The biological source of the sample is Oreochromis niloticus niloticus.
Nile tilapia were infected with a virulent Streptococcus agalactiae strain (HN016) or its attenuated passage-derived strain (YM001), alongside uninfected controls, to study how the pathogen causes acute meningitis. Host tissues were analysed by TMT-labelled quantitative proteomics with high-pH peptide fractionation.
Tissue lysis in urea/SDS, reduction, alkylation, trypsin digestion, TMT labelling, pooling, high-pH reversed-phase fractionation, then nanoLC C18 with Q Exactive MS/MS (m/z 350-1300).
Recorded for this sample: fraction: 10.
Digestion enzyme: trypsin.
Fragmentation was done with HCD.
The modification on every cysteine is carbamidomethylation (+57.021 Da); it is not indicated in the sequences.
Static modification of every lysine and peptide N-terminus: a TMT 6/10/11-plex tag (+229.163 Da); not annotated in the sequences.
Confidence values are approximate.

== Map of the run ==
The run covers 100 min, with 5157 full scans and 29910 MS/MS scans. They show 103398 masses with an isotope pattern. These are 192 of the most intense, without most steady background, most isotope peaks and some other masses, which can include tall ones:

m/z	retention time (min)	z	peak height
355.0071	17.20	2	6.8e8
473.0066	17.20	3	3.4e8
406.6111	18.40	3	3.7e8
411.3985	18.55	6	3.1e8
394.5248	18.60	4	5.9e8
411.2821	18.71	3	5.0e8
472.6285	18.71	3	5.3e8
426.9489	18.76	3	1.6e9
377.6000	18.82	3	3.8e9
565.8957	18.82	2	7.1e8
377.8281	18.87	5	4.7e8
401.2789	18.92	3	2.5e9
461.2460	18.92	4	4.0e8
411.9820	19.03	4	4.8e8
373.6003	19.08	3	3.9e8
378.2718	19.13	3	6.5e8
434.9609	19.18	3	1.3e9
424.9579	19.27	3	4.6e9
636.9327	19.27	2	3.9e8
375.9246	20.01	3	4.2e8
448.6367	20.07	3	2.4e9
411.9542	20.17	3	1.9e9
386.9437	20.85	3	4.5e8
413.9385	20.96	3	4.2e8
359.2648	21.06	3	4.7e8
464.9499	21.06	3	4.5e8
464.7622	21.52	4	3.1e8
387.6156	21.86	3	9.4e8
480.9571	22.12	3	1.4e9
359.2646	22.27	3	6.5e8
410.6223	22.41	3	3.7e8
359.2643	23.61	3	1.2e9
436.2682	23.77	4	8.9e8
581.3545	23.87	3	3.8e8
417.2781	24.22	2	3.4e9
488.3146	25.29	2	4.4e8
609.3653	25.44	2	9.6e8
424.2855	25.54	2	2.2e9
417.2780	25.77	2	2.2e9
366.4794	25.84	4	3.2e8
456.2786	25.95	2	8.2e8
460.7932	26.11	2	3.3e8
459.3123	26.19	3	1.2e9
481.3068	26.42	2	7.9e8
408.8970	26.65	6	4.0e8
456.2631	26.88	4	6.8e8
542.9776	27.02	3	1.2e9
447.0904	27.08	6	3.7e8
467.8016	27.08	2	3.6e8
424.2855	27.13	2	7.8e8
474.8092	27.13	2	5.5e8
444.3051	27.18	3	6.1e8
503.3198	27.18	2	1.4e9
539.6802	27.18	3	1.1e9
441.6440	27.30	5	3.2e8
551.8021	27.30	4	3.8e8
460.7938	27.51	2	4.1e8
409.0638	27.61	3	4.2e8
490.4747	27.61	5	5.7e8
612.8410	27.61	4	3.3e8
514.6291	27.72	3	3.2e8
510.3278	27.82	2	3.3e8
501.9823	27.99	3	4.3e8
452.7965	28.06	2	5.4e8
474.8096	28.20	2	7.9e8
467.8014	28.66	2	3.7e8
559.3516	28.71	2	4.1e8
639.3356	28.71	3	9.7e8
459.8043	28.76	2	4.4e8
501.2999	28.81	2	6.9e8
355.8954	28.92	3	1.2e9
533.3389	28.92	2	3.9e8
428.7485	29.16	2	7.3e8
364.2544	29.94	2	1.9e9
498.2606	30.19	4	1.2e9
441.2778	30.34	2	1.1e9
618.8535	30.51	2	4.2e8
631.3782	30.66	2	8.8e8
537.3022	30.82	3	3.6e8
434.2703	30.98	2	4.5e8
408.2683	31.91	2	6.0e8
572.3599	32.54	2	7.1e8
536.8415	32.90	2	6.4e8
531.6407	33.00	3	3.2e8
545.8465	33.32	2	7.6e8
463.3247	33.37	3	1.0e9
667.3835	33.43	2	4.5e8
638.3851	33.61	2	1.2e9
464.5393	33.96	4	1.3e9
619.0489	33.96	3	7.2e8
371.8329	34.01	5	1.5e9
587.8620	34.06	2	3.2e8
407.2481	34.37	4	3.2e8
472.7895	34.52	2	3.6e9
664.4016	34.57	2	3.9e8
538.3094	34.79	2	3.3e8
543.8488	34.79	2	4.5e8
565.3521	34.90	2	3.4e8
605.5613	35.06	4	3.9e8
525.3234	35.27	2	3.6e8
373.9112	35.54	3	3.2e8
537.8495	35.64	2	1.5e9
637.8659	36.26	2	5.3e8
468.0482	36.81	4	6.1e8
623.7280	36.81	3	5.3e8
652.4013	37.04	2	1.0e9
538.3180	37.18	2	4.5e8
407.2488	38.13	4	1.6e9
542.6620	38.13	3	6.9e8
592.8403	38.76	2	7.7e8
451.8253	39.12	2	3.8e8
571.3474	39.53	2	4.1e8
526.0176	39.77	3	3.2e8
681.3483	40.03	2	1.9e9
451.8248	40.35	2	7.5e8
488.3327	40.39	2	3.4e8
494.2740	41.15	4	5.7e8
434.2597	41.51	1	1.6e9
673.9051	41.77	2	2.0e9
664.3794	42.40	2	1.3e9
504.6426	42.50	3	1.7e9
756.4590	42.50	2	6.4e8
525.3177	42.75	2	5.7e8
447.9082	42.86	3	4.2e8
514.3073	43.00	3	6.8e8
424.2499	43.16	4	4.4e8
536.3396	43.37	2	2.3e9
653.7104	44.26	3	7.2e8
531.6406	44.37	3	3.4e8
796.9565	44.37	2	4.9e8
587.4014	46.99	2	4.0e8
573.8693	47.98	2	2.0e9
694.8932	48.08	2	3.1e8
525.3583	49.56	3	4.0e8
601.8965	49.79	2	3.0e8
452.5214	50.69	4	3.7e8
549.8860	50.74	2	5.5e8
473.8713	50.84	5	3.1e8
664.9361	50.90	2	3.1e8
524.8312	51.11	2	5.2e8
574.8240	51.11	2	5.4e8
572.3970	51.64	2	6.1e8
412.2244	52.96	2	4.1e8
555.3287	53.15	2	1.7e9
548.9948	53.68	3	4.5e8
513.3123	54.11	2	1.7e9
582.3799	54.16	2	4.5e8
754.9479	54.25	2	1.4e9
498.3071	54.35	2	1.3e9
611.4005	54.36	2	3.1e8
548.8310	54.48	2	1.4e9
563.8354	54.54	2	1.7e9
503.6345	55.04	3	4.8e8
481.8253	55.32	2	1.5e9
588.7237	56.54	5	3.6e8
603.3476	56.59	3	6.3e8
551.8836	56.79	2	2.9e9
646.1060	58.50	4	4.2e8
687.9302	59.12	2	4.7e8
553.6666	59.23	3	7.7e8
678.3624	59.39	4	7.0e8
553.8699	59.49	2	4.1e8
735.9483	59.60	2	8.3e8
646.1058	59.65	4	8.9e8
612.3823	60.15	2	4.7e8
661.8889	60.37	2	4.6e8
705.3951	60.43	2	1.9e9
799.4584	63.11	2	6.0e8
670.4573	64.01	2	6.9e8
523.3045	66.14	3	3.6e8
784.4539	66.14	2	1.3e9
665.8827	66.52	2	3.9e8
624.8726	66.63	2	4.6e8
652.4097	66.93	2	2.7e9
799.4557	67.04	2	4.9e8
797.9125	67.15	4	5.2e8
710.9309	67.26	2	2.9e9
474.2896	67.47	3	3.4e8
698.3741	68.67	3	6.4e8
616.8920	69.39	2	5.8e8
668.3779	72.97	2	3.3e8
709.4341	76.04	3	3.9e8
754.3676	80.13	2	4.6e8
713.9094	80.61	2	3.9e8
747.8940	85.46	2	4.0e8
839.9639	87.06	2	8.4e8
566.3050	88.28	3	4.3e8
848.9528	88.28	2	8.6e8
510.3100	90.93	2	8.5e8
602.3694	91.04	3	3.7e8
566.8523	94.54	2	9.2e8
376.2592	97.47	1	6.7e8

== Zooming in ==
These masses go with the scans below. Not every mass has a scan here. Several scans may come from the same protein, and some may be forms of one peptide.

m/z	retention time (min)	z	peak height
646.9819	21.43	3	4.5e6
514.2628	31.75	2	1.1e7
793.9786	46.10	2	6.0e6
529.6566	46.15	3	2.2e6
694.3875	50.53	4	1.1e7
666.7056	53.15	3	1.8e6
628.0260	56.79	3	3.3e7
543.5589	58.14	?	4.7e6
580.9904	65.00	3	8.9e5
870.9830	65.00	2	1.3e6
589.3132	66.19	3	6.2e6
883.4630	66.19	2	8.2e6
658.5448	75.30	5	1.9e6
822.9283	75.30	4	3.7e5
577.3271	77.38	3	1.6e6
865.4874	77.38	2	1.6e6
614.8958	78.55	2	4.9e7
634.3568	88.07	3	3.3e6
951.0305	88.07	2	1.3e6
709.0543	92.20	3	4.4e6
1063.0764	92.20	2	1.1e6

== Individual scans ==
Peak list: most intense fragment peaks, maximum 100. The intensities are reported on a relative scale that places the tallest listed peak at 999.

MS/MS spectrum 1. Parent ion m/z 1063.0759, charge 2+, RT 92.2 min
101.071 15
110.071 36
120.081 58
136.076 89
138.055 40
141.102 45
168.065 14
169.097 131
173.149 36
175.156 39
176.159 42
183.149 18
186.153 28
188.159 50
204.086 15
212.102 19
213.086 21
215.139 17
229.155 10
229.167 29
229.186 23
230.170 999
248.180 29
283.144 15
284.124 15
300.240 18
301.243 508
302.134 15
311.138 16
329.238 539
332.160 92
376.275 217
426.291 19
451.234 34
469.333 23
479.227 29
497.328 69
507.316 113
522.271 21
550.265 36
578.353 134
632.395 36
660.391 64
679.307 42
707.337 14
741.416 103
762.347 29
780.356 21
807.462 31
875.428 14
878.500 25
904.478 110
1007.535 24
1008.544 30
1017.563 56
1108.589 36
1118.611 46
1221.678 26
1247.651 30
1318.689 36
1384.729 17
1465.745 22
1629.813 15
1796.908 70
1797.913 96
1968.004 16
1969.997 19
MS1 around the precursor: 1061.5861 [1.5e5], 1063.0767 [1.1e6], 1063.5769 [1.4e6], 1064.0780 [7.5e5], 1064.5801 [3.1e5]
Sequences that fit:
#1 VPAYFAETLYYAMK: confident
From: Annexin (anxa5b, A0A669ERB2)
Fragment matches: 376.275 (y1), 507.316 (y2), 578.353 (y3), 741.416 (y4), 904.478 (y5), 1017.563 (y6), 1118.611 (y7), 1247.651 (y8), 1318.689 (y9), 1465.745 (y10), 1796.908 (y13), 329.238 (b1), 426.291 (b2), 497.328 (b3), 660.391 (b4), 807.462 (b5), 878.500 (b6), 1007.535 (b7), 1108.589 (b8), 1221.678 (b9), 1384.729 (b10), 301.243 (a1), 469.333 (a3), 632.395 (a4), 141.102 (int. PA-CO), 169.097 (int. PA), 215.139 (int. TL), 283.144 (int. YF-CO), 284.124 (int. AET-H2O), 302.134 (int. AET), 311.138 (int. YF), 332.160 (int. PAY), 479.227 (int. PAYF), 550.265 (int. PAYFA), 679.307 (int. PAYFAE), 120.081 (immonium F), 136.076 (immonium Y), 230.170 (cleaved tag), 1008.544 (b7 iso1), 1797.913 (y13 iso1)

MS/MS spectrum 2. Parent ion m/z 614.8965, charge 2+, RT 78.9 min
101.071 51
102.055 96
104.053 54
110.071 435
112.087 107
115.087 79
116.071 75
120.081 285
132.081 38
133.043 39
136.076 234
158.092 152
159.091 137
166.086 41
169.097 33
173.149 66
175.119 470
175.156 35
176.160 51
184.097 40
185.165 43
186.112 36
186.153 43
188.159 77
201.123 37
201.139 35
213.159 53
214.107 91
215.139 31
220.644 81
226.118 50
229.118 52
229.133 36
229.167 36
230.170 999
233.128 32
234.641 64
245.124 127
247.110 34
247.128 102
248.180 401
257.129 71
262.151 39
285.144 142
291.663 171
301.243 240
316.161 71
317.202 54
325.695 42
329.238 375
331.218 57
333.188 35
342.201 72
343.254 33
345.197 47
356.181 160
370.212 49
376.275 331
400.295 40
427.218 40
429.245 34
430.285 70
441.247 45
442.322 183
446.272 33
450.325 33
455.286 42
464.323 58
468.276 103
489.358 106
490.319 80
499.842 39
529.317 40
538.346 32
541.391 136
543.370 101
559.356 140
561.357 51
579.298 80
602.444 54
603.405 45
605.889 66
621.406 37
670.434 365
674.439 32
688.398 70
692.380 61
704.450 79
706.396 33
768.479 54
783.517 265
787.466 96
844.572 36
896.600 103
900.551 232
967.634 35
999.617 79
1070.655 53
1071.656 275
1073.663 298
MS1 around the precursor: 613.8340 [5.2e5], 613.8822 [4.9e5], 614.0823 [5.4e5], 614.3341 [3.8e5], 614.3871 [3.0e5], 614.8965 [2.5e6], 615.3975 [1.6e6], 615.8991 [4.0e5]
Sequences that fit:
#1 VLVEILASR: confident
From: Annexin (anxa5b, A0A669ERB2)
Fragment matches: 175.119 (y1), 262.151 (y2), 333.188 (y3), 446.272 (y4), 559.356 (y5), 688.398 (y6), 787.466 (y7), 900.551 (y8), 329.238 (b1), 442.322 (b2), 541.391 (b3), 670.434 (b4), 783.517 (b5), 896.600 (b6), 967.634 (b7), 158.092 (y1-NH3), 245.124 (y2-NH3), 316.161 (y3-NH3), 429.245 (y4-NH3), 301.243 (a1), 605.889 (prec-H2O^2), 342.201 (int. LVE), 455.286 (int. LVEI), 102.055 (immonium E), 112.087 (immonium R-NH3), 230.170 (cleaved tag)

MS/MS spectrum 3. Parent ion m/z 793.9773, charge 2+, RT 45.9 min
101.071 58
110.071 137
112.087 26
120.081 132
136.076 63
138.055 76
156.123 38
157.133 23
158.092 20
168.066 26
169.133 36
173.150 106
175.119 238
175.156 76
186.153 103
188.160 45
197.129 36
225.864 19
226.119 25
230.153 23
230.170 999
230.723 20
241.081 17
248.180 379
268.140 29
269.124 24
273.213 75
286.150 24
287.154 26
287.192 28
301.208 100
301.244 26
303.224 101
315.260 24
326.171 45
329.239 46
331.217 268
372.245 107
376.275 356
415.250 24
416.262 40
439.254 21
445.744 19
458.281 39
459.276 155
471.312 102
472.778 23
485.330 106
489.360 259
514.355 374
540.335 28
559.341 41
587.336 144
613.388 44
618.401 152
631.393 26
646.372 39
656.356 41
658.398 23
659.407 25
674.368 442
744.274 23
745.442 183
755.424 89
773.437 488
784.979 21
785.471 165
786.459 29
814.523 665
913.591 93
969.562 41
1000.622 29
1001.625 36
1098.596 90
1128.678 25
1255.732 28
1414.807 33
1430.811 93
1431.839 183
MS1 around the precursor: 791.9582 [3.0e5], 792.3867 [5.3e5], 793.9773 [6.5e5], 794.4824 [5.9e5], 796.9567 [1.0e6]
Sequences that fit:
#1 TQQSVPVELK: confident
From: Ig-like domain-containing protein (I3J6W7)
Fragment matches: 376.275 (y1), 489.360 (y2), 618.401 (y3), 814.523 (y5), 913.591 (y6), 1000.622 (y7), 1128.678 (y8), 331.217 (b1), 459.276 (b2), 587.336 (b3), 674.368 (b4), 773.437 (b5), 969.562 (b7), 1098.596 (b8), 656.356 (b4-H2O), 755.424 (b5-H2O), 303.224 (a1), 559.341 (a3), 646.372 (a4), 745.442 (a5), 784.979 (prec-H2O^2), 785.471 (prec-NH3^2), 169.133 (int. VP-CO), 197.129 (int. VP), 326.171 (int. PVE), 439.254 (int. PVEL), 101.071 (immonium Q), 230.170 (cleaved tag)

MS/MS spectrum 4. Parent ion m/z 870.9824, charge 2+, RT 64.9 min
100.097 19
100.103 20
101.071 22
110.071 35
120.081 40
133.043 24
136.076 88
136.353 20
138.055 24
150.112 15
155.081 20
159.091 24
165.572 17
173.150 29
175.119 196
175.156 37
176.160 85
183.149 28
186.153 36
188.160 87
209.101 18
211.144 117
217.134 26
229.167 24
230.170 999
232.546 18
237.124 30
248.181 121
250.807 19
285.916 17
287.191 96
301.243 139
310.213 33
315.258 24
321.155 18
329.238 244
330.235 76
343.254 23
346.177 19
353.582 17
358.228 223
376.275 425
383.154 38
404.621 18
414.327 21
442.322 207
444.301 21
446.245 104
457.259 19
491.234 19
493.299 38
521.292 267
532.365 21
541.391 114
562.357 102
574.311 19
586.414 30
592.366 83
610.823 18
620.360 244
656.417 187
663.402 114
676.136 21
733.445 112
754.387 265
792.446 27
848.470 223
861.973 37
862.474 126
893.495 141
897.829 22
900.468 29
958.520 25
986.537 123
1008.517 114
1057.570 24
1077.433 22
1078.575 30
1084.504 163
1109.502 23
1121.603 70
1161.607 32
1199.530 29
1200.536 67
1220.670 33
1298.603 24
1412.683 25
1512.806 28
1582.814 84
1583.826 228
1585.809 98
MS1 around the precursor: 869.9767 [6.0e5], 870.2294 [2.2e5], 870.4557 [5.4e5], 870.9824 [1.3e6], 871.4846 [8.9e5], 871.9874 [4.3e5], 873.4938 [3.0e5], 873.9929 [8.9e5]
Sequences that fit:
#1 GAYVIDTETWK: confident
From: Perforin-1 (LOC100694155, I3J630)
Fragment matches: 376.275 (y1), 562.357 (y2), 663.402 (y3), 792.446 (y4), 893.495 (y5), 1008.517 (y6), 1121.603 (y7), 1220.670 (y8), 287.191 (b1), 358.228 (b2), 521.292 (b3), 620.360 (b4), 733.445 (b5), 848.470 (b6), 1161.607 (b9-H2O), 330.235 (a2), 493.299 (a3), 592.366 (a4), 861.973 (prec-H2O^2), 862.474 (prec-NH3^2), 136.076 (immonium Y), 159.091 (immonium W), 230.170 (cleaved tag)

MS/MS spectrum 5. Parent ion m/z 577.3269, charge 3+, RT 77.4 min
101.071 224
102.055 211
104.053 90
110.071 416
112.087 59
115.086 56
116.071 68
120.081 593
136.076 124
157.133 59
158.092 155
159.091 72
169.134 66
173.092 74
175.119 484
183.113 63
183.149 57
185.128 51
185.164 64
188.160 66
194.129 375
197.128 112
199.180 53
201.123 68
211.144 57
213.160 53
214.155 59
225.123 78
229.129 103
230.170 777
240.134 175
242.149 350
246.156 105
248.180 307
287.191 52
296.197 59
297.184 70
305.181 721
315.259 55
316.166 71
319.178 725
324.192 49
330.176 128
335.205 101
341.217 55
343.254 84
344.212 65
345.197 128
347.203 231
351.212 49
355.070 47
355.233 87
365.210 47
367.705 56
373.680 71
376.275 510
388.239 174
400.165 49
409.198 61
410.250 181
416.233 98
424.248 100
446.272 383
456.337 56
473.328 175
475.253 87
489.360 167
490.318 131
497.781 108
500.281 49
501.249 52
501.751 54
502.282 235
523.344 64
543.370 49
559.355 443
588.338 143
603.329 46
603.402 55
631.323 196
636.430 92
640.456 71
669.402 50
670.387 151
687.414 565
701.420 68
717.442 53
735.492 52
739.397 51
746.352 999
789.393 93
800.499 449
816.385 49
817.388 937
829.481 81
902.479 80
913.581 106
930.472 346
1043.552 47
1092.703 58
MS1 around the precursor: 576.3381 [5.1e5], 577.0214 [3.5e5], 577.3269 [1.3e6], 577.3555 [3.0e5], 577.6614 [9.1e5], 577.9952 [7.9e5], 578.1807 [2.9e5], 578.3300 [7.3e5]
Sequences that fit:
#1 GTNEDAILQLVTAR: confident
From: Annexin (anxa5b, A0A669ERB2)
Fragment matches: 175.119 (y1), 246.156 (y2), 347.203 (y3), 446.272 (y4), 559.355 (y5), 687.414 (y6), 344.212 (y6^2), 800.499 (y7), 913.581 (y8), 287.191 (b1), 388.239 (b2), 502.282 (b3), 631.323 (b4), 746.352 (b5), 817.388 (b6), 930.472 (b7), 1043.552 (b8), 158.092 (y1-NH3), 229.129 (y2-NH3), 330.176 (y3-NH3), 669.402 (y6-H2O), 670.387 (y6-NH3), 335.205 (y6-H2O^2), 603.329 (a4), 789.393 (a6), 902.479 (a7), 341.217 (int. QLV), 355.233 (int. ILQ), 101.071 (immonium Q), 102.055 (immonium E), 112.087 (immonium R-NH3), 230.170 (cleaved tag)

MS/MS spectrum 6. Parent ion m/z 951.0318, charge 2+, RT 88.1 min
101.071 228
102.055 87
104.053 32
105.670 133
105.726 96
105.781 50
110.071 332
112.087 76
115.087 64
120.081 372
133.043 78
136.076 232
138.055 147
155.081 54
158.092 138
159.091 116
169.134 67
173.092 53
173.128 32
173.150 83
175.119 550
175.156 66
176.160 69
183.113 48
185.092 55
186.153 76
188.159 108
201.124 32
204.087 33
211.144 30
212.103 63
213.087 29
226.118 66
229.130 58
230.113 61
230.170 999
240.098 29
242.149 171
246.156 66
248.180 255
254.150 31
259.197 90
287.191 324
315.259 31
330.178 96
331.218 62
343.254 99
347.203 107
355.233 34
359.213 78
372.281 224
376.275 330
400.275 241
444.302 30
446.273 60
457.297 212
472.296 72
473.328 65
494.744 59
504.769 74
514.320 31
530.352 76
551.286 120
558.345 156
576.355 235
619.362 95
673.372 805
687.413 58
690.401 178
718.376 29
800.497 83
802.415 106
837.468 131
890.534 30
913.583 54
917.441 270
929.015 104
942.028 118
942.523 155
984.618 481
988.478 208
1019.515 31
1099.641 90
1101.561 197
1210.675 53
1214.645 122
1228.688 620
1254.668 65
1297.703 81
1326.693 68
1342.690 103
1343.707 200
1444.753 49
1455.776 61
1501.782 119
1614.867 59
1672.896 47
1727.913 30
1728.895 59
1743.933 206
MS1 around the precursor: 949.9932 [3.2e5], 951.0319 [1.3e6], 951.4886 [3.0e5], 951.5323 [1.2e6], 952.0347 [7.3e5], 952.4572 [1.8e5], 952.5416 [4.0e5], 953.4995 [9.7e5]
Against scan 5, this peptide measures about 171.09 Da heavier. The peaks in common include that scan's b1, y1, y2, y3, y4, y6, y7 and y8. Moved by the same mass: that scan's b3 to 673.372 (b5 here), b4 to 802.415 (b6 here), b5 to 917.441 (b7 here), b6 to 988.478 (b8 here), b7 to 1101.561 (b9 here).
Sequences that fit:
#1 GLGTN[Deamidated]EDAILQLVTAR: confident
From: Annexin (anxa5b, A0A669ERB2)
Fragment matches: 175.119 (y1), 246.156 (y2), 347.203 (y3), 446.273 (y4), 687.413 (y6), 800.497 (y7), 913.583 (y8), 984.618 (y9), 1099.641 (y10), 1228.688 (y11), 1343.707 (y12), 1444.753 (y13), 1501.782 (y14), 1614.867 (y15), 287.191 (b1), 400.275 (b2), 457.297 (b3), 558.345 (b4), 673.372 (b5), 802.415 (b6), 917.441 (b7), 988.478 (b8), 1101.561 (b9), 1214.645 (b10), 1455.776 (b12), 158.092 (y1-NH3), 229.130 (y2-NH3), 330.178 (y3-NH3), 1210.675 (y11-H2O), 1326.693 (y12-NH3), 259.197 (a1), 372.281 (a2), 530.352 (a4), 942.028 (prec-H2O^2), 942.523 (prec-NH3^2), 155.081 (int. TA-H2O), 173.092 (int. TA), 173.128 (int. VT-CO), 183.113 (int. VT-H2O), 201.124 (int. VT), 242.149 (int. LQ), 355.233 (int. ILQ), 101.071 (immonium Q), 102.055 (immonium E), 112.087 (immonium R-NH3), 230.170 (cleaved tag)

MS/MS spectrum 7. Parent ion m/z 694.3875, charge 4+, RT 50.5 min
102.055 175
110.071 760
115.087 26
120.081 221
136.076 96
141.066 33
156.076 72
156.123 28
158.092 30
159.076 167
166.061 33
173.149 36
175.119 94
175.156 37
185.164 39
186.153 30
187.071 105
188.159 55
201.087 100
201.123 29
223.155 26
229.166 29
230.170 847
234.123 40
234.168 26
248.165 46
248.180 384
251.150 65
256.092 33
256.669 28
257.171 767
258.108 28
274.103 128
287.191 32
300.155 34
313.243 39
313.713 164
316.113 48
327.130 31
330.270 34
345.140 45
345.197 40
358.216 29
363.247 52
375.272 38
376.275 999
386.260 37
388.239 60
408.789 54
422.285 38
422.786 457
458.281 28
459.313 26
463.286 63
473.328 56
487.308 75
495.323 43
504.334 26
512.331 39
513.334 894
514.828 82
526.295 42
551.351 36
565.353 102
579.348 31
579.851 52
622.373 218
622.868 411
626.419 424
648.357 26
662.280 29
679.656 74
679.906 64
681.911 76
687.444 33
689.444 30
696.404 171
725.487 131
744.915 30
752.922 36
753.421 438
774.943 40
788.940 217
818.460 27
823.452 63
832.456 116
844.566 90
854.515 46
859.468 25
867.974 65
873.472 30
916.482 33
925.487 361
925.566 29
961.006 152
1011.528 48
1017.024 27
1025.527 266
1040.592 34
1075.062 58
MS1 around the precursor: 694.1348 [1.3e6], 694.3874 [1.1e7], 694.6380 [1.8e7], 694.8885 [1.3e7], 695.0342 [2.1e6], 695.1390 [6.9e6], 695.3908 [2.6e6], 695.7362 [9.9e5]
Sequences that fit:
#1 GTVKPSTN[Deamidated]FNASADAEVLHK: likely
#2 GTVKPSTNFN[Deamidated]ASADAEVLHK: unlikely
These differ only in where the modification sits.
From: Annexin (anxa5b, A0A669ERB2)
Fragment matches for the leading candidate: 376.275 (y1), 513.334 (y2), 257.171 (y2^2), 626.419 (y3), 313.713 (y3^2), 725.487 (y4), 363.247 (y4^2), 925.566 (y6), 463.286 (y6^2), 1040.592 (y7), 287.191 (b1), 388.239 (b2), 487.308 (b3), 844.566 (b4), 422.786 (b4^2), 514.828 (b6^2), 565.353 (b7^2), 622.868 (b8^2), 696.404 (b9^2), 753.421 (b10^2), 788.940 (b11^2), 832.456 (b12^2), 867.974 (b13^2), 925.487 (b14^2), 961.006 (b15^2), 1025.527 (b16^2), 1075.062 (b17^2), 495.323 (y2-H2O), 744.915 (b10-NH3^2), 823.452 (b12-H2O^2), 859.468 (b13-NH3^2), 916.482 (b14-H2O^2), 459.313 (a3), 141.066 (int. AS-H2O), 159.076 (int. AS), 187.071 (int. AD), 201.087 (int. AE), 201.123 (int. TV), 223.155 (int. LH-CO), 251.150 (int. LH), 256.092 (int. SAD-H2O), 258.108 (int. ADA), 274.103 (int. SAD), 300.155 (int. AEV), 316.113 (int. DAE), 345.140 (int. ASAD), 662.280 (int. PSTN[Deamidated]FN), 102.055 (immonium E), 110.071 (immonium H), 120.081 (immonium F), 230.170 (cleaved tag)

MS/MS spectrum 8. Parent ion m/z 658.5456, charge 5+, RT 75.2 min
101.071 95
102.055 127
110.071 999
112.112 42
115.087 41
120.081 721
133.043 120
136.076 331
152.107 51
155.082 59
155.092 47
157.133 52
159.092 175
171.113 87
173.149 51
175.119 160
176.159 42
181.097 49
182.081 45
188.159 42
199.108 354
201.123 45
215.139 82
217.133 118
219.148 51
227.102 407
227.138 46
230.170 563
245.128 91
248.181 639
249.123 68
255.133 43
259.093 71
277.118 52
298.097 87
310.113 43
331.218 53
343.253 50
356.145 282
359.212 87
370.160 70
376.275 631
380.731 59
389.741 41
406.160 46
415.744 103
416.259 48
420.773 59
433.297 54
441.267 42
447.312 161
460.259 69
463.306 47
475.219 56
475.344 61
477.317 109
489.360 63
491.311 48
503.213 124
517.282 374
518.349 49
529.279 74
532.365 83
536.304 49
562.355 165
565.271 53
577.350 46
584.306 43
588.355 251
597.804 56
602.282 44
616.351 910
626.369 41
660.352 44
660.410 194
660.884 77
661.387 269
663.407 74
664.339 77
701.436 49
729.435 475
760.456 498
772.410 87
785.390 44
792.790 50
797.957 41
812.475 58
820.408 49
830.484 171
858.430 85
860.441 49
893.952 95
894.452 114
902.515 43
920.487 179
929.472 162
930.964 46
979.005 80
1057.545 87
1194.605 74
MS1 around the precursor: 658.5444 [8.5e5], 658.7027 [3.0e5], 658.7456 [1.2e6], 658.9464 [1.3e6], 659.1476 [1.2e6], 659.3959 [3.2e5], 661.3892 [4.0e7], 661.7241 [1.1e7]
Sequences that fit:
#1 ETGVLTPEEFVAAGDHLVHHCPTWK: confident
From: Ubiquitin-like-conjugating enzyme ATG3 (ATG3, I3J743)
Fragment matches: 376.275 (y1), 562.355 (y2), 663.407 (y3), 760.456 (y4), 380.731 (y4^2), 920.487 (y5), 1057.545 (y6), 529.279 (y6^2), 1194.605 (y7), 597.804 (y7^2), 772.410 (y10^2), 858.430 (y12^2), 893.952 (y13^2), 929.472 (y14^2), 979.005 (y15^2), 820.408 (y19^3), 359.212 (b1), 460.259 (b2), 517.282 (b3), 616.351 (b4), 729.435 (b5), 830.484 (b6), 812.475 (b6-H2O), 331.218 (a1), 588.355 (a4), 701.436 (a5), 171.113 (int. VA), 181.097 (int. TP-H2O), 199.108 (int. TP), 215.139 (int. LT), 227.102 (int. PE), 249.123 (int. EF-CO), 259.093 (int. EE), 277.118 (int. EF), 298.097 (int. HC), 310.113 (int. GDH), 356.145 (int. PEE), 406.160 (int. EEF), 503.213 (int. PEEF), 602.282 (int. PEEFV), 102.055 (immonium E), 110.071 (immonium H), 120.081 (immonium F), 133.043 (immonium C(cam)), 159.092 (immonium W), 230.170 (cleaved tag), 894.452 (y13^2 iso1)

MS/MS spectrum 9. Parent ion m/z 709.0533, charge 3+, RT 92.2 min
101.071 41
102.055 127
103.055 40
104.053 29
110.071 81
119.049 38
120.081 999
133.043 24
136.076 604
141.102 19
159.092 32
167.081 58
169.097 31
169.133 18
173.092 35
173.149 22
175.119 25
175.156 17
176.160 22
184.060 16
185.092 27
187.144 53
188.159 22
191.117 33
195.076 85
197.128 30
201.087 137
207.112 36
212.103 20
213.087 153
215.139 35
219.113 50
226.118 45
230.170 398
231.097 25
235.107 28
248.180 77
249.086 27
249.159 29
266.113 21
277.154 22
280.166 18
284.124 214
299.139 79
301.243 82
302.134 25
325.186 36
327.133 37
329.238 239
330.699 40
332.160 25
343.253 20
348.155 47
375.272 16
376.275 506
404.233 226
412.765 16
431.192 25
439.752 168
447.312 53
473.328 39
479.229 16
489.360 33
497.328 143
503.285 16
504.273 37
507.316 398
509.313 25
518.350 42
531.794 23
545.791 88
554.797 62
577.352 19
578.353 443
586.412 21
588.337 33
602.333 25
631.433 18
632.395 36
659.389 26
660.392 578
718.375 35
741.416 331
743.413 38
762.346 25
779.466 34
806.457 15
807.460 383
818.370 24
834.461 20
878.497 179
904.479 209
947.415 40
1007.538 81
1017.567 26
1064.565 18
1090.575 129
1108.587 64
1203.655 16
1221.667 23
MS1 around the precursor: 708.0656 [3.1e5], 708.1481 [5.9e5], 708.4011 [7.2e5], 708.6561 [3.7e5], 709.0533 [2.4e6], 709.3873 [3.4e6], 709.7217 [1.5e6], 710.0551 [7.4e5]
Same neutral mass as scan 1, in a different charge state and at about the same time. Shared peaks include scan 1's b8, b9, y1, y2, y3, y4, y5 and y6.
Sequences that fit:
#1 VPAYFAETLYYAMK: confident
From: Annexin (anxa5b, A0A669ERB2)
Fragment matches: 376.275 (y1), 507.316 (y2), 578.353 (y3), 741.416 (y4), 904.479 (y5), 1017.567 (y6), 329.238 (b1), 497.328 (b3), 660.392 (b4), 807.460 (b5), 878.497 (b6), 1007.538 (b7), 1108.587 (b8), 1221.667 (b9), 1090.575 (b8-H2O), 1203.655 (b9-H2O), 301.243 (a1), 632.395 (a4), 779.466 (a5), 141.102 (int. PA-CO), 169.097 (int. PA), 173.092 (int. AE-CO), 187.144 (int. TL-CO), 191.117 (int. FA-CO), 197.128 (int. TL-H2O), 201.087 (int. AE), 207.112 (int. AY-CO), 213.087 (int. ET-H2O), 215.139 (int. TL), 219.113 (int. FA), 231.097 (int. ET), 235.107 (int. AY), 249.159 (int. LY-CO), 277.154 (int. LY), 284.124 (int. AET-H2O), 299.139 (int. YY-CO), 302.134 (int. AET), 327.133 (int. YY), 332.160 (int. PAY), 348.155 (int. FAE), 479.229 (int. PAYF), 102.055 (immonium E), 104.053 (immonium M), 120.081 (immonium F), 136.076 (immonium Y), 230.170 (cleaved tag)

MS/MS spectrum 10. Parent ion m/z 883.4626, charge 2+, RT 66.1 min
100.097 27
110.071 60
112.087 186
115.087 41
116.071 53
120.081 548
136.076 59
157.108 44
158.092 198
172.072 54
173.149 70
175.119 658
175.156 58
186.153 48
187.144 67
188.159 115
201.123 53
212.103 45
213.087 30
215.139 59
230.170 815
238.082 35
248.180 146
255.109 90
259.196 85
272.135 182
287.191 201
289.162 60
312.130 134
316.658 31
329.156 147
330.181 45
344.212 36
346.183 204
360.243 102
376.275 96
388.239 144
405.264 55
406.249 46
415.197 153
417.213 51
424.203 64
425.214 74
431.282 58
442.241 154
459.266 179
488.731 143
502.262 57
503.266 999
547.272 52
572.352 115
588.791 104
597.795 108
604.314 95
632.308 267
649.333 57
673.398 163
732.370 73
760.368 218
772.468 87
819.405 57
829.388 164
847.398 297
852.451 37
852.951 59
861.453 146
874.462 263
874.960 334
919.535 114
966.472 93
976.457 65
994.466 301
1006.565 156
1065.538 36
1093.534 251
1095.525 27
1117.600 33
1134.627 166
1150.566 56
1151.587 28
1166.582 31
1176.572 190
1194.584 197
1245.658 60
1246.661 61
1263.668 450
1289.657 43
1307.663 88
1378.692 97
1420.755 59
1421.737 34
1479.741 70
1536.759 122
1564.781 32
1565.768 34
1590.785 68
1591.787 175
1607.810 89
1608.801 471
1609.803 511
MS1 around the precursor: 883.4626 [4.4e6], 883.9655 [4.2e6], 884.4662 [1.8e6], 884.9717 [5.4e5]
Sequences that fit:
#1 GTDEQSFVTILGNR: confident
From: Annexin (anxa5b, A0A669ERB2)
Fragment matches: 175.119 (y1), 289.162 (y2), 346.183 (y3), 459.266 (y4), 572.352 (y5), 673.398 (y6), 772.468 (y7), 919.535 (y8), 1006.565 (y9), 1134.627 (y10), 1263.668 (y11), 1378.692 (y12), 1479.741 (y13), 287.191 (b1), 388.239 (b2), 503.266 (b3), 632.308 (b4), 760.368 (b5), 847.398 (b6), 994.466 (b7), 1093.534 (b8), 1194.584 (b9), 1307.663 (b10), 1420.755 (b11), 157.108 (y1-H2O), 158.092 (y1-NH3), 272.135 (y2-NH3), 329.156 (y3-NH3), 442.241 (y4-NH3), 1117.600 (y10-NH3), 1245.658 (y11-H2O), 829.388 (b6-H2O), 976.457 (b7-H2O), 1176.572 (b9-H2O), 1289.657 (b10-H2O), 259.196 (a1), 360.243 (a2), 604.314 (a4), 732.370 (a5), 819.405 (a6), 966.472 (a7), 1065.538 (a8), 1166.582 (a9), 874.462 (prec-H2O^2), 874.960 (prec-NH3^2), 172.072 (int. GN), 187.144 (int. TI-CO), 201.123 (int. VT), 215.139 (int. TI), 112.087 (immonium R-NH3), 120.081 (immonium F), 230.170 (cleaved tag), 1246.661 (y11-H2O iso1)

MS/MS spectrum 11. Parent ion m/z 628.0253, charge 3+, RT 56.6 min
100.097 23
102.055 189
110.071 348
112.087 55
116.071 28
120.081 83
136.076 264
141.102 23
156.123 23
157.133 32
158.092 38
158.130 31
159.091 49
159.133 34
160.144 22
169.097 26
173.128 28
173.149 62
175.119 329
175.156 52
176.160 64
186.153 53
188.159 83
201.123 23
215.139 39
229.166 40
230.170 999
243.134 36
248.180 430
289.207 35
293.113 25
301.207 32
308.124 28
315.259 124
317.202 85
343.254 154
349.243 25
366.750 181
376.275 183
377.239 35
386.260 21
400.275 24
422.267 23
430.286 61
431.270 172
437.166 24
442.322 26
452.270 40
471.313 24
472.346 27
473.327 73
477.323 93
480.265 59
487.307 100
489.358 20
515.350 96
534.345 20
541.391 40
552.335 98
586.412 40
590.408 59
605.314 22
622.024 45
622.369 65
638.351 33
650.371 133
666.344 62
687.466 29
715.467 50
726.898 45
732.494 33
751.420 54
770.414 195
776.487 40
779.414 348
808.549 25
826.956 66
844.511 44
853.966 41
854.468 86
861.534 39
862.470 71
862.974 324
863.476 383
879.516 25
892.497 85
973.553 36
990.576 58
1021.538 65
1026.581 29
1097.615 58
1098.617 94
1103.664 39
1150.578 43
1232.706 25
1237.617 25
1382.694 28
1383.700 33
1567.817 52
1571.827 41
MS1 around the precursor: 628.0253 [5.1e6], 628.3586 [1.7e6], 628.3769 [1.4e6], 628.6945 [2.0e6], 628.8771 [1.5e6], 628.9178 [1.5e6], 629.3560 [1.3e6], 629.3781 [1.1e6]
Sequences that fit:
#1 LSGYEIEESIKR: confident
From: Annexin (anxa5b, A0A669ERB2)
Fragment matches: 175.119 (y1), 732.494 (y4), 366.750 (y4^2), 861.534 (y5), 431.270 (y5^2), 990.576 (y6), 1103.664 (y7), 552.335 (y7^2), 1232.706 (y8), 726.898 (y10^2), 770.414 (y11^2), 343.254 (b1), 430.286 (b2), 487.307 (b3), 650.371 (b4), 779.414 (b5), 892.497 (b6), 1021.538 (b7), 1150.578 (b8), 1237.617 (b9), 158.092 (y1-NH3), 515.350 (y2-NH3), 715.467 (y4-NH3), 844.511 (y5-NH3), 422.267 (y5-H2O^2), 973.553 (y6-NH3), 315.259 (a1), 751.420 (a5), 622.024 (prec-H2O^3), 308.124 (int. SGY), 437.166 (int. SGYE), 102.055 (immonium E), 112.087 (immonium R-NH3), 136.076 (immonium Y), 230.170 (cleaved tag)

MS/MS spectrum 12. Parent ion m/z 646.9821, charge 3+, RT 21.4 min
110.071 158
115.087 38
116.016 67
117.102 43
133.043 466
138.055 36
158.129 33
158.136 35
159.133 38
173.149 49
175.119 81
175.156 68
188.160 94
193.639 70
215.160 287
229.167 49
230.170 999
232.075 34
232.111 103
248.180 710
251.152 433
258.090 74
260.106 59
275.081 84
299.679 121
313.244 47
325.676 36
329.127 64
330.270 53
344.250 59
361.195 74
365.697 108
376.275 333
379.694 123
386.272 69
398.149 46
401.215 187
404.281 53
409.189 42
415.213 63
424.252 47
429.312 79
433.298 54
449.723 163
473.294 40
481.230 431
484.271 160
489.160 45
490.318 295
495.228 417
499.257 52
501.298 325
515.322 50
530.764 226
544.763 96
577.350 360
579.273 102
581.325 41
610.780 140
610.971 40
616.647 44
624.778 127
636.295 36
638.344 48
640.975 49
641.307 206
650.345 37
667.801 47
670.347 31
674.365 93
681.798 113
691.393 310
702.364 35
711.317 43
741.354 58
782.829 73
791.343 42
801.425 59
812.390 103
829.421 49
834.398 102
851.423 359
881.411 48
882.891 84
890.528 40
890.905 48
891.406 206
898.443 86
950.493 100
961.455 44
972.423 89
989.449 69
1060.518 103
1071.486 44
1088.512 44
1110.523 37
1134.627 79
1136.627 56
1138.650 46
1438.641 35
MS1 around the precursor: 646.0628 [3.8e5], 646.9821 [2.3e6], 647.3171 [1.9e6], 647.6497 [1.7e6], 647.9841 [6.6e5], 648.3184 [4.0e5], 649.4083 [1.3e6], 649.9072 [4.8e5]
Sequences that fit:
#1 RDPCACVCNSNK: confident
From: Perforin-1 (LOC100694155, I3J630)
Fragment matches: 376.275 (y1), 490.318 (y2), 577.350 (y3), 691.393 (y4), 851.423 (y5), 950.493 (y6), 1110.523 (y7), 1438.641 (y10), 386.272 (b1), 193.639 (b1^2), 501.298 (b2), 251.152 (b2^2), 299.679 (b3^2), 379.694 (b4^2), 829.421 (b5), 415.213 (b5^2), 989.449 (b6), 495.228 (b6^2), 1088.512 (b7), 544.763 (b7^2), 624.778 (b8^2), 681.798 (b9^2), 473.294 (y2-NH3), 674.365 (y4-NH3), 834.398 (y5-NH3), 711.317 (y10-NH3^2), 484.271 (b2-NH3), 581.325 (b3-NH3), 741.354 (b4-NH3), 812.390 (b5-NH3), 972.423 (b6-NH3), 1071.486 (b7-NH3), 801.425 (a5), 961.455 (a6), 1060.518 (a7), 640.975 (prec-H2O^3), 641.307 (prec-NH3^3), 232.075 (int. CA), 232.111 (int. CV-CO), 258.090 (int. PC), 260.106 (int. CV), 275.081 (int. CN), 329.127 (int. PCA), 489.160 (int. PCAC), 133.043 (immonium C(cam)), 230.170 (cleaved tag)

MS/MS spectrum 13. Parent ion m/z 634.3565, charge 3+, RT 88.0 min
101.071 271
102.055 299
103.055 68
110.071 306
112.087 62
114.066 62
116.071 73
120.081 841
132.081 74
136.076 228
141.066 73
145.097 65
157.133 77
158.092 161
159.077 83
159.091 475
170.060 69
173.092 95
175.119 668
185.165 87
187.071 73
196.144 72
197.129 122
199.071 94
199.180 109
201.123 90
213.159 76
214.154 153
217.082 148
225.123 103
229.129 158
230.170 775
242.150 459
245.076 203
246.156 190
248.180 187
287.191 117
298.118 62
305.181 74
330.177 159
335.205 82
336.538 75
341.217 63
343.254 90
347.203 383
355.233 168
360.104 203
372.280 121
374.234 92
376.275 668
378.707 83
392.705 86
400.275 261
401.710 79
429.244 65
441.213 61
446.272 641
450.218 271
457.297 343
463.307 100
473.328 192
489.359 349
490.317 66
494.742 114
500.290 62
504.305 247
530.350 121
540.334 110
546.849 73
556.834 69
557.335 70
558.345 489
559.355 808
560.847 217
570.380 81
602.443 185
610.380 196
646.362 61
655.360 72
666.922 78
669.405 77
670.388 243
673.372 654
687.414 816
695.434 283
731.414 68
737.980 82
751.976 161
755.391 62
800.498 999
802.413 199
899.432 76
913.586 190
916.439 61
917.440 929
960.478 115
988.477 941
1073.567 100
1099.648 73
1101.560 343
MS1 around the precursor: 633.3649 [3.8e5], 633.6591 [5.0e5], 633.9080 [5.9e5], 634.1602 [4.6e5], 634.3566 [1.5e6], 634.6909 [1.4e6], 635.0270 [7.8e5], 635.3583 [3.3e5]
Same neutral mass as scan 6, in a different charge state and at about the same time. Shared peaks include scan 6's y1, y2, y3, y4, y6, y7, y8 and y10.
Sequences that fit:
#1 GLGTN[Deamidated]EDAILQLVTAR: confident
From: Annexin (anxa5b, A0A669ERB2)
Fragment matches: 175.119 (y1), 246.156 (y2), 347.203 (y3), 446.272 (y4), 559.355 (y5), 687.414 (y6), 800.498 (y7), 913.586 (y8), 1099.648 (y10), 287.191 (b1), 400.275 (b2), 457.297 (b3), 558.345 (b4), 673.372 (b5), 802.413 (b6), 917.440 (b7), 988.477 (b8), 1101.560 (b9), 158.092 (y1-NH3), 229.129 (y2-NH3), 330.177 (y3-NH3), 429.244 (y4-NH3), 669.405 (y6-H2O), 670.388 (y6-NH3), 335.205 (y6-H2O^2), 540.334 (b4-H2O), 655.360 (b5-H2O), 899.432 (b7-H2O), 372.280 (a2), 530.350 (a4), 960.478 (a8), 1073.567 (a9), 141.066 (int. GT-H2O), 145.097 (int. TA-CO), 159.077 (int. GT), 173.092 (int. TA), 185.165 (int. LV-CO), 187.071 (int. DA), 199.071 (int. TN[Deamidated]-H2O), 201.123 (int. VT), 213.159 (int. LV), 214.154 (int. LQ-CO), 217.082 (int. TN[Deamidated]), 242.150 (int. LQ), 245.076 (int. N[Deamidated]E), 341.217 (int. QLV), 355.233 (int. ILQ), 360.104 (int. N[Deamidated]ED), 101.071 (immonium Q), 102.055 (immonium E), 112.087 (immonium R-NH3), 230.170 (cleaved tag)

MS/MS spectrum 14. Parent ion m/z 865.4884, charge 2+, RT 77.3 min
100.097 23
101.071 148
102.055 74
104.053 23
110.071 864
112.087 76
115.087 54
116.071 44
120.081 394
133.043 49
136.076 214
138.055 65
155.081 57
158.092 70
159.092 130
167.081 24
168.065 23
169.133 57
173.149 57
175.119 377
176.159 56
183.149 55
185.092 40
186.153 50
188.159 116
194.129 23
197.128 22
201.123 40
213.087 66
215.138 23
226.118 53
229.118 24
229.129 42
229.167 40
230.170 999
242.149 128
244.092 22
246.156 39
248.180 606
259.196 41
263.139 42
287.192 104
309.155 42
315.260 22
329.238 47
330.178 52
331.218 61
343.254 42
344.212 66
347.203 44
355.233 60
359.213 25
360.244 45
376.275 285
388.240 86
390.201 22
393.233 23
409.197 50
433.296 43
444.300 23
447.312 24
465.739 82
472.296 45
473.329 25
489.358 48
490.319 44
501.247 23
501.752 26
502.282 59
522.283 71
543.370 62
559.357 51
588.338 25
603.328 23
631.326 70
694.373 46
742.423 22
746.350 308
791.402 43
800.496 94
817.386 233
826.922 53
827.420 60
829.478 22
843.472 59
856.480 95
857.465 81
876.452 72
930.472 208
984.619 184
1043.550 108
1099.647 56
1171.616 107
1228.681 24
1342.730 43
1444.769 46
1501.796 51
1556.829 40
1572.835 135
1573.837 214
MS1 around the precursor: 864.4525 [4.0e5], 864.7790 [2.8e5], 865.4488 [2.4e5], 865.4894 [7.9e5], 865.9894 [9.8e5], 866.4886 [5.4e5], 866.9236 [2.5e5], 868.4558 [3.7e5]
Same neutral mass as scan 5, at another charge and at about the same time. The peaks in common include scan 5's b6, b7, b8, y1, y2, y3, y5 and y7.
Sequences that fit:
#1 GTNEDAILQLVTAR: confident
From: Annexin (anxa5b, A0A669ERB2)
Fragment matches: 175.119 (y1), 246.156 (y2), 347.203 (y3), 559.357 (y5), 800.496 (y7), 984.619 (y9), 1099.647 (y10), 1228.681 (y11), 1342.730 (y12), 287.192 (b1), 388.240 (b2), 502.282 (b3), 631.326 (b4), 746.350 (b5), 817.386 (b6), 930.472 (b7), 1043.550 (b8), 1171.616 (b9), 158.092 (y1-NH3), 229.129 (y2-NH3), 330.178 (y3-NH3), 259.196 (a1), 360.244 (a2), 603.328 (a4), 856.480 (prec-H2O^2), 355.233 (int. ILQ), 101.071 (immonium Q), 102.055 (immonium E), 112.087 (immonium R-NH3), 230.170 (cleaved tag)

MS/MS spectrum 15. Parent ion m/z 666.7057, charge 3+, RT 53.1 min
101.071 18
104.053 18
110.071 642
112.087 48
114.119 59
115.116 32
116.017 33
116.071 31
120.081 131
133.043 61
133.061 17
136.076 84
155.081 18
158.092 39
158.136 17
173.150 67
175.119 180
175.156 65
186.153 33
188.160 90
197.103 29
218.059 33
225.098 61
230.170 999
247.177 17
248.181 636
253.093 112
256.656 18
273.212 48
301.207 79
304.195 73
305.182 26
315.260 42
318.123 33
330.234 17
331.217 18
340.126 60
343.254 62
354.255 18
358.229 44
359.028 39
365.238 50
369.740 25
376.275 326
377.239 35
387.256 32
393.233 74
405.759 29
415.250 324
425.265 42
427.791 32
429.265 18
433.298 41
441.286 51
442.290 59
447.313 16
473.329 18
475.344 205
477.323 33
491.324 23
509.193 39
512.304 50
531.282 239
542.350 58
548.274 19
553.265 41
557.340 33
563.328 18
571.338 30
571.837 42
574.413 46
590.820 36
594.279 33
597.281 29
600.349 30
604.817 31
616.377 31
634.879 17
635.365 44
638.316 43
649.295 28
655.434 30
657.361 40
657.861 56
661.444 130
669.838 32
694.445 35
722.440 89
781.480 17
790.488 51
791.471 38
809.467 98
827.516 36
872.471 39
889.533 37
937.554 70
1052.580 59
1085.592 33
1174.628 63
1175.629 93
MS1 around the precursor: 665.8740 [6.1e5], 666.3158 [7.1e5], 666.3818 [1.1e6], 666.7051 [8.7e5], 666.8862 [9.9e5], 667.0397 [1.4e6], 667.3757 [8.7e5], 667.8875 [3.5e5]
Sequences that fit:
#1 ANPPLSHDFESVVK: confident
From: Perforin-1 (LOC100694155, I3J630)
Fragment matches: 376.275 (y1), 475.344 (y2), 574.413 (y3), 661.444 (y4), 790.488 (y5), 937.554 (y6), 1052.580 (y7), 301.207 (b1), 415.250 (b2), 512.304 (b3), 722.440 (b5), 809.467 (b6), 531.282 (b8^2), 604.817 (b9^2), 273.212 (a1), 387.256 (a2), 694.445 (a5), 781.480 (a6), 340.126 (int. SHD), 110.071 (immonium H), 120.081 (immonium F), 230.170 (cleaved tag)

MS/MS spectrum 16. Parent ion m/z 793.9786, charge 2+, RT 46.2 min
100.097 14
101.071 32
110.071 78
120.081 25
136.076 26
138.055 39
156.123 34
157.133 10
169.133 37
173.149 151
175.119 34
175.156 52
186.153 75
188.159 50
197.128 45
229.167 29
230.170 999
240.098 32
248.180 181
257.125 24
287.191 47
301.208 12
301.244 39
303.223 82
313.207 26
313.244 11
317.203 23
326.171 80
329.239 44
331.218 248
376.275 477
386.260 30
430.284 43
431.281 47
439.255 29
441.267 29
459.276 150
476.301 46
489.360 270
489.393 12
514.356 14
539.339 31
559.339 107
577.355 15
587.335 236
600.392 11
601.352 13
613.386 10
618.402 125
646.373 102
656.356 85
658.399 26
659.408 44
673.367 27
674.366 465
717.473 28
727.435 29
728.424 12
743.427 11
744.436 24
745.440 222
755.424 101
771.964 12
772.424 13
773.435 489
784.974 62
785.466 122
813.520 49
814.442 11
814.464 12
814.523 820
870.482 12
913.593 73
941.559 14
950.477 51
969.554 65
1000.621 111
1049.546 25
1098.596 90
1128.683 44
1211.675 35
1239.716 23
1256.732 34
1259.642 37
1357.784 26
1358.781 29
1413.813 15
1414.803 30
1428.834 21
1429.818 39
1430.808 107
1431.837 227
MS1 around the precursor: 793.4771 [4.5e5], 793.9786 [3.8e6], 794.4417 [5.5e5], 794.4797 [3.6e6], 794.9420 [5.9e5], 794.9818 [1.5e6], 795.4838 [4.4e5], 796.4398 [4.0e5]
Same precursor as scan 3 and at about the same time. The peaks in common include scan 3's b8, y1, y2, y3, y5, y6, y7 and y8.
Sequences that fit:
#1 TQQSVPVELK: confident
From: Ig-like domain-containing protein (I3J6W7)
Fragment matches: 376.275 (y1), 489.360 (y2), 618.402 (y3), 717.473 (y4), 814.523 (y5), 913.593 (y6), 1000.621 (y7), 1128.683 (y8), 1256.732 (y9), 331.218 (b1), 459.276 (b2), 587.335 (b3), 674.366 (b4), 773.435 (b5), 870.482 (b6), 969.554 (b7), 1098.596 (b8), 1211.675 (b9), 600.392 (y3-H2O), 1239.716 (y9-NH3), 441.267 (b2-H2O), 656.356 (b4-H2O), 755.424 (b5-H2O), 303.223 (a1), 431.281 (a2), 559.339 (a3), 646.373 (a4), 745.440 (a5), 941.559 (a7), 784.974 (prec-H2O^2), 785.466 (prec-NH3^2), 169.133 (int. VP-CO), 197.128 (int. VP), 257.125 (int. QQ), 326.171 (int. PVE), 439.255 (int. PVEL), 101.071 (immonium Q), 230.170 (cleaved tag)

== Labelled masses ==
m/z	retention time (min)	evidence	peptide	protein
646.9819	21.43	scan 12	RDPCACVCNSNK	Perforin-1 (I3J630)
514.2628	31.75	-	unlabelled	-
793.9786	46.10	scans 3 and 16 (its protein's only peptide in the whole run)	TQQSVPVELK	Ig-like domain-containing protein (I3J6W7) (rests on one peptide)
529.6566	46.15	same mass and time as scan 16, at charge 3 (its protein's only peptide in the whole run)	TQQSVPVELK	Ig-like domain-containing protein (I3J6W7) (rests on one peptide)
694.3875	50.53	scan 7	GTVKPSTN[Deamidated]FNASADAEVLHK (site uncertain)	anxa5b
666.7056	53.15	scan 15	ANPPLSHDFESVVK	Perforin-1 (I3J630)
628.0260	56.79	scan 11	LSGYEIEESIKR	anxa5b
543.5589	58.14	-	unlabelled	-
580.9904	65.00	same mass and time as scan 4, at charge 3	GAYVIDTETWK	Perforin-1 (I3J630)
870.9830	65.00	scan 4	GAYVIDTETWK	Perforin-1 (I3J630)
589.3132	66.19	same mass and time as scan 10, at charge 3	GTDEQSFVTILGNR	anxa5b
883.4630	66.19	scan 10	GTDEQSFVTILGNR	anxa5b
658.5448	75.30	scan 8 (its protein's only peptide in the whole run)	ETGVLTPEEFVAAGDHLVHHCPTWK	ATG3 (rests on one peptide)
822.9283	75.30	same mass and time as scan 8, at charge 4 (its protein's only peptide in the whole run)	ETGVLTPEEFVAAGDHLVHHCPTWK	ATG3 (rests on one peptide)
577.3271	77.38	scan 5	GTNEDAILQLVTAR	anxa5b
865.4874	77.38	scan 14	GTNEDAILQLVTAR	anxa5b
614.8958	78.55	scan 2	VLVEILASR	anxa5b
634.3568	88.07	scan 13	GLGTN[Deamidated]EDAILQLVTAR	anxa5b
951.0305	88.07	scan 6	GLGTN[Deamidated]EDAILQLVTAR	anxa5b
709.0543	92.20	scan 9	VPAYFAETLYYAMK	anxa5b
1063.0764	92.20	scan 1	VPAYFAETLYYAMK	anxa5b

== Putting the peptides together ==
- Scans 1, 2, 5, 6, 7, 9, 10, 11, 13 and 14: 7 peptides of Annexin (anxa5b, A0A669ERB2). These scans cover residues 66-85, 89-104, 168-176, 245-258, 273-284 and 304-317 of its 378 residues.
- Scans 4, 12 and 15: 3 peptides of Perforin-1 (LOC100694155, I3J630). These scans cover residues 60-70, 187-200 and 389-400 of its 580 residues.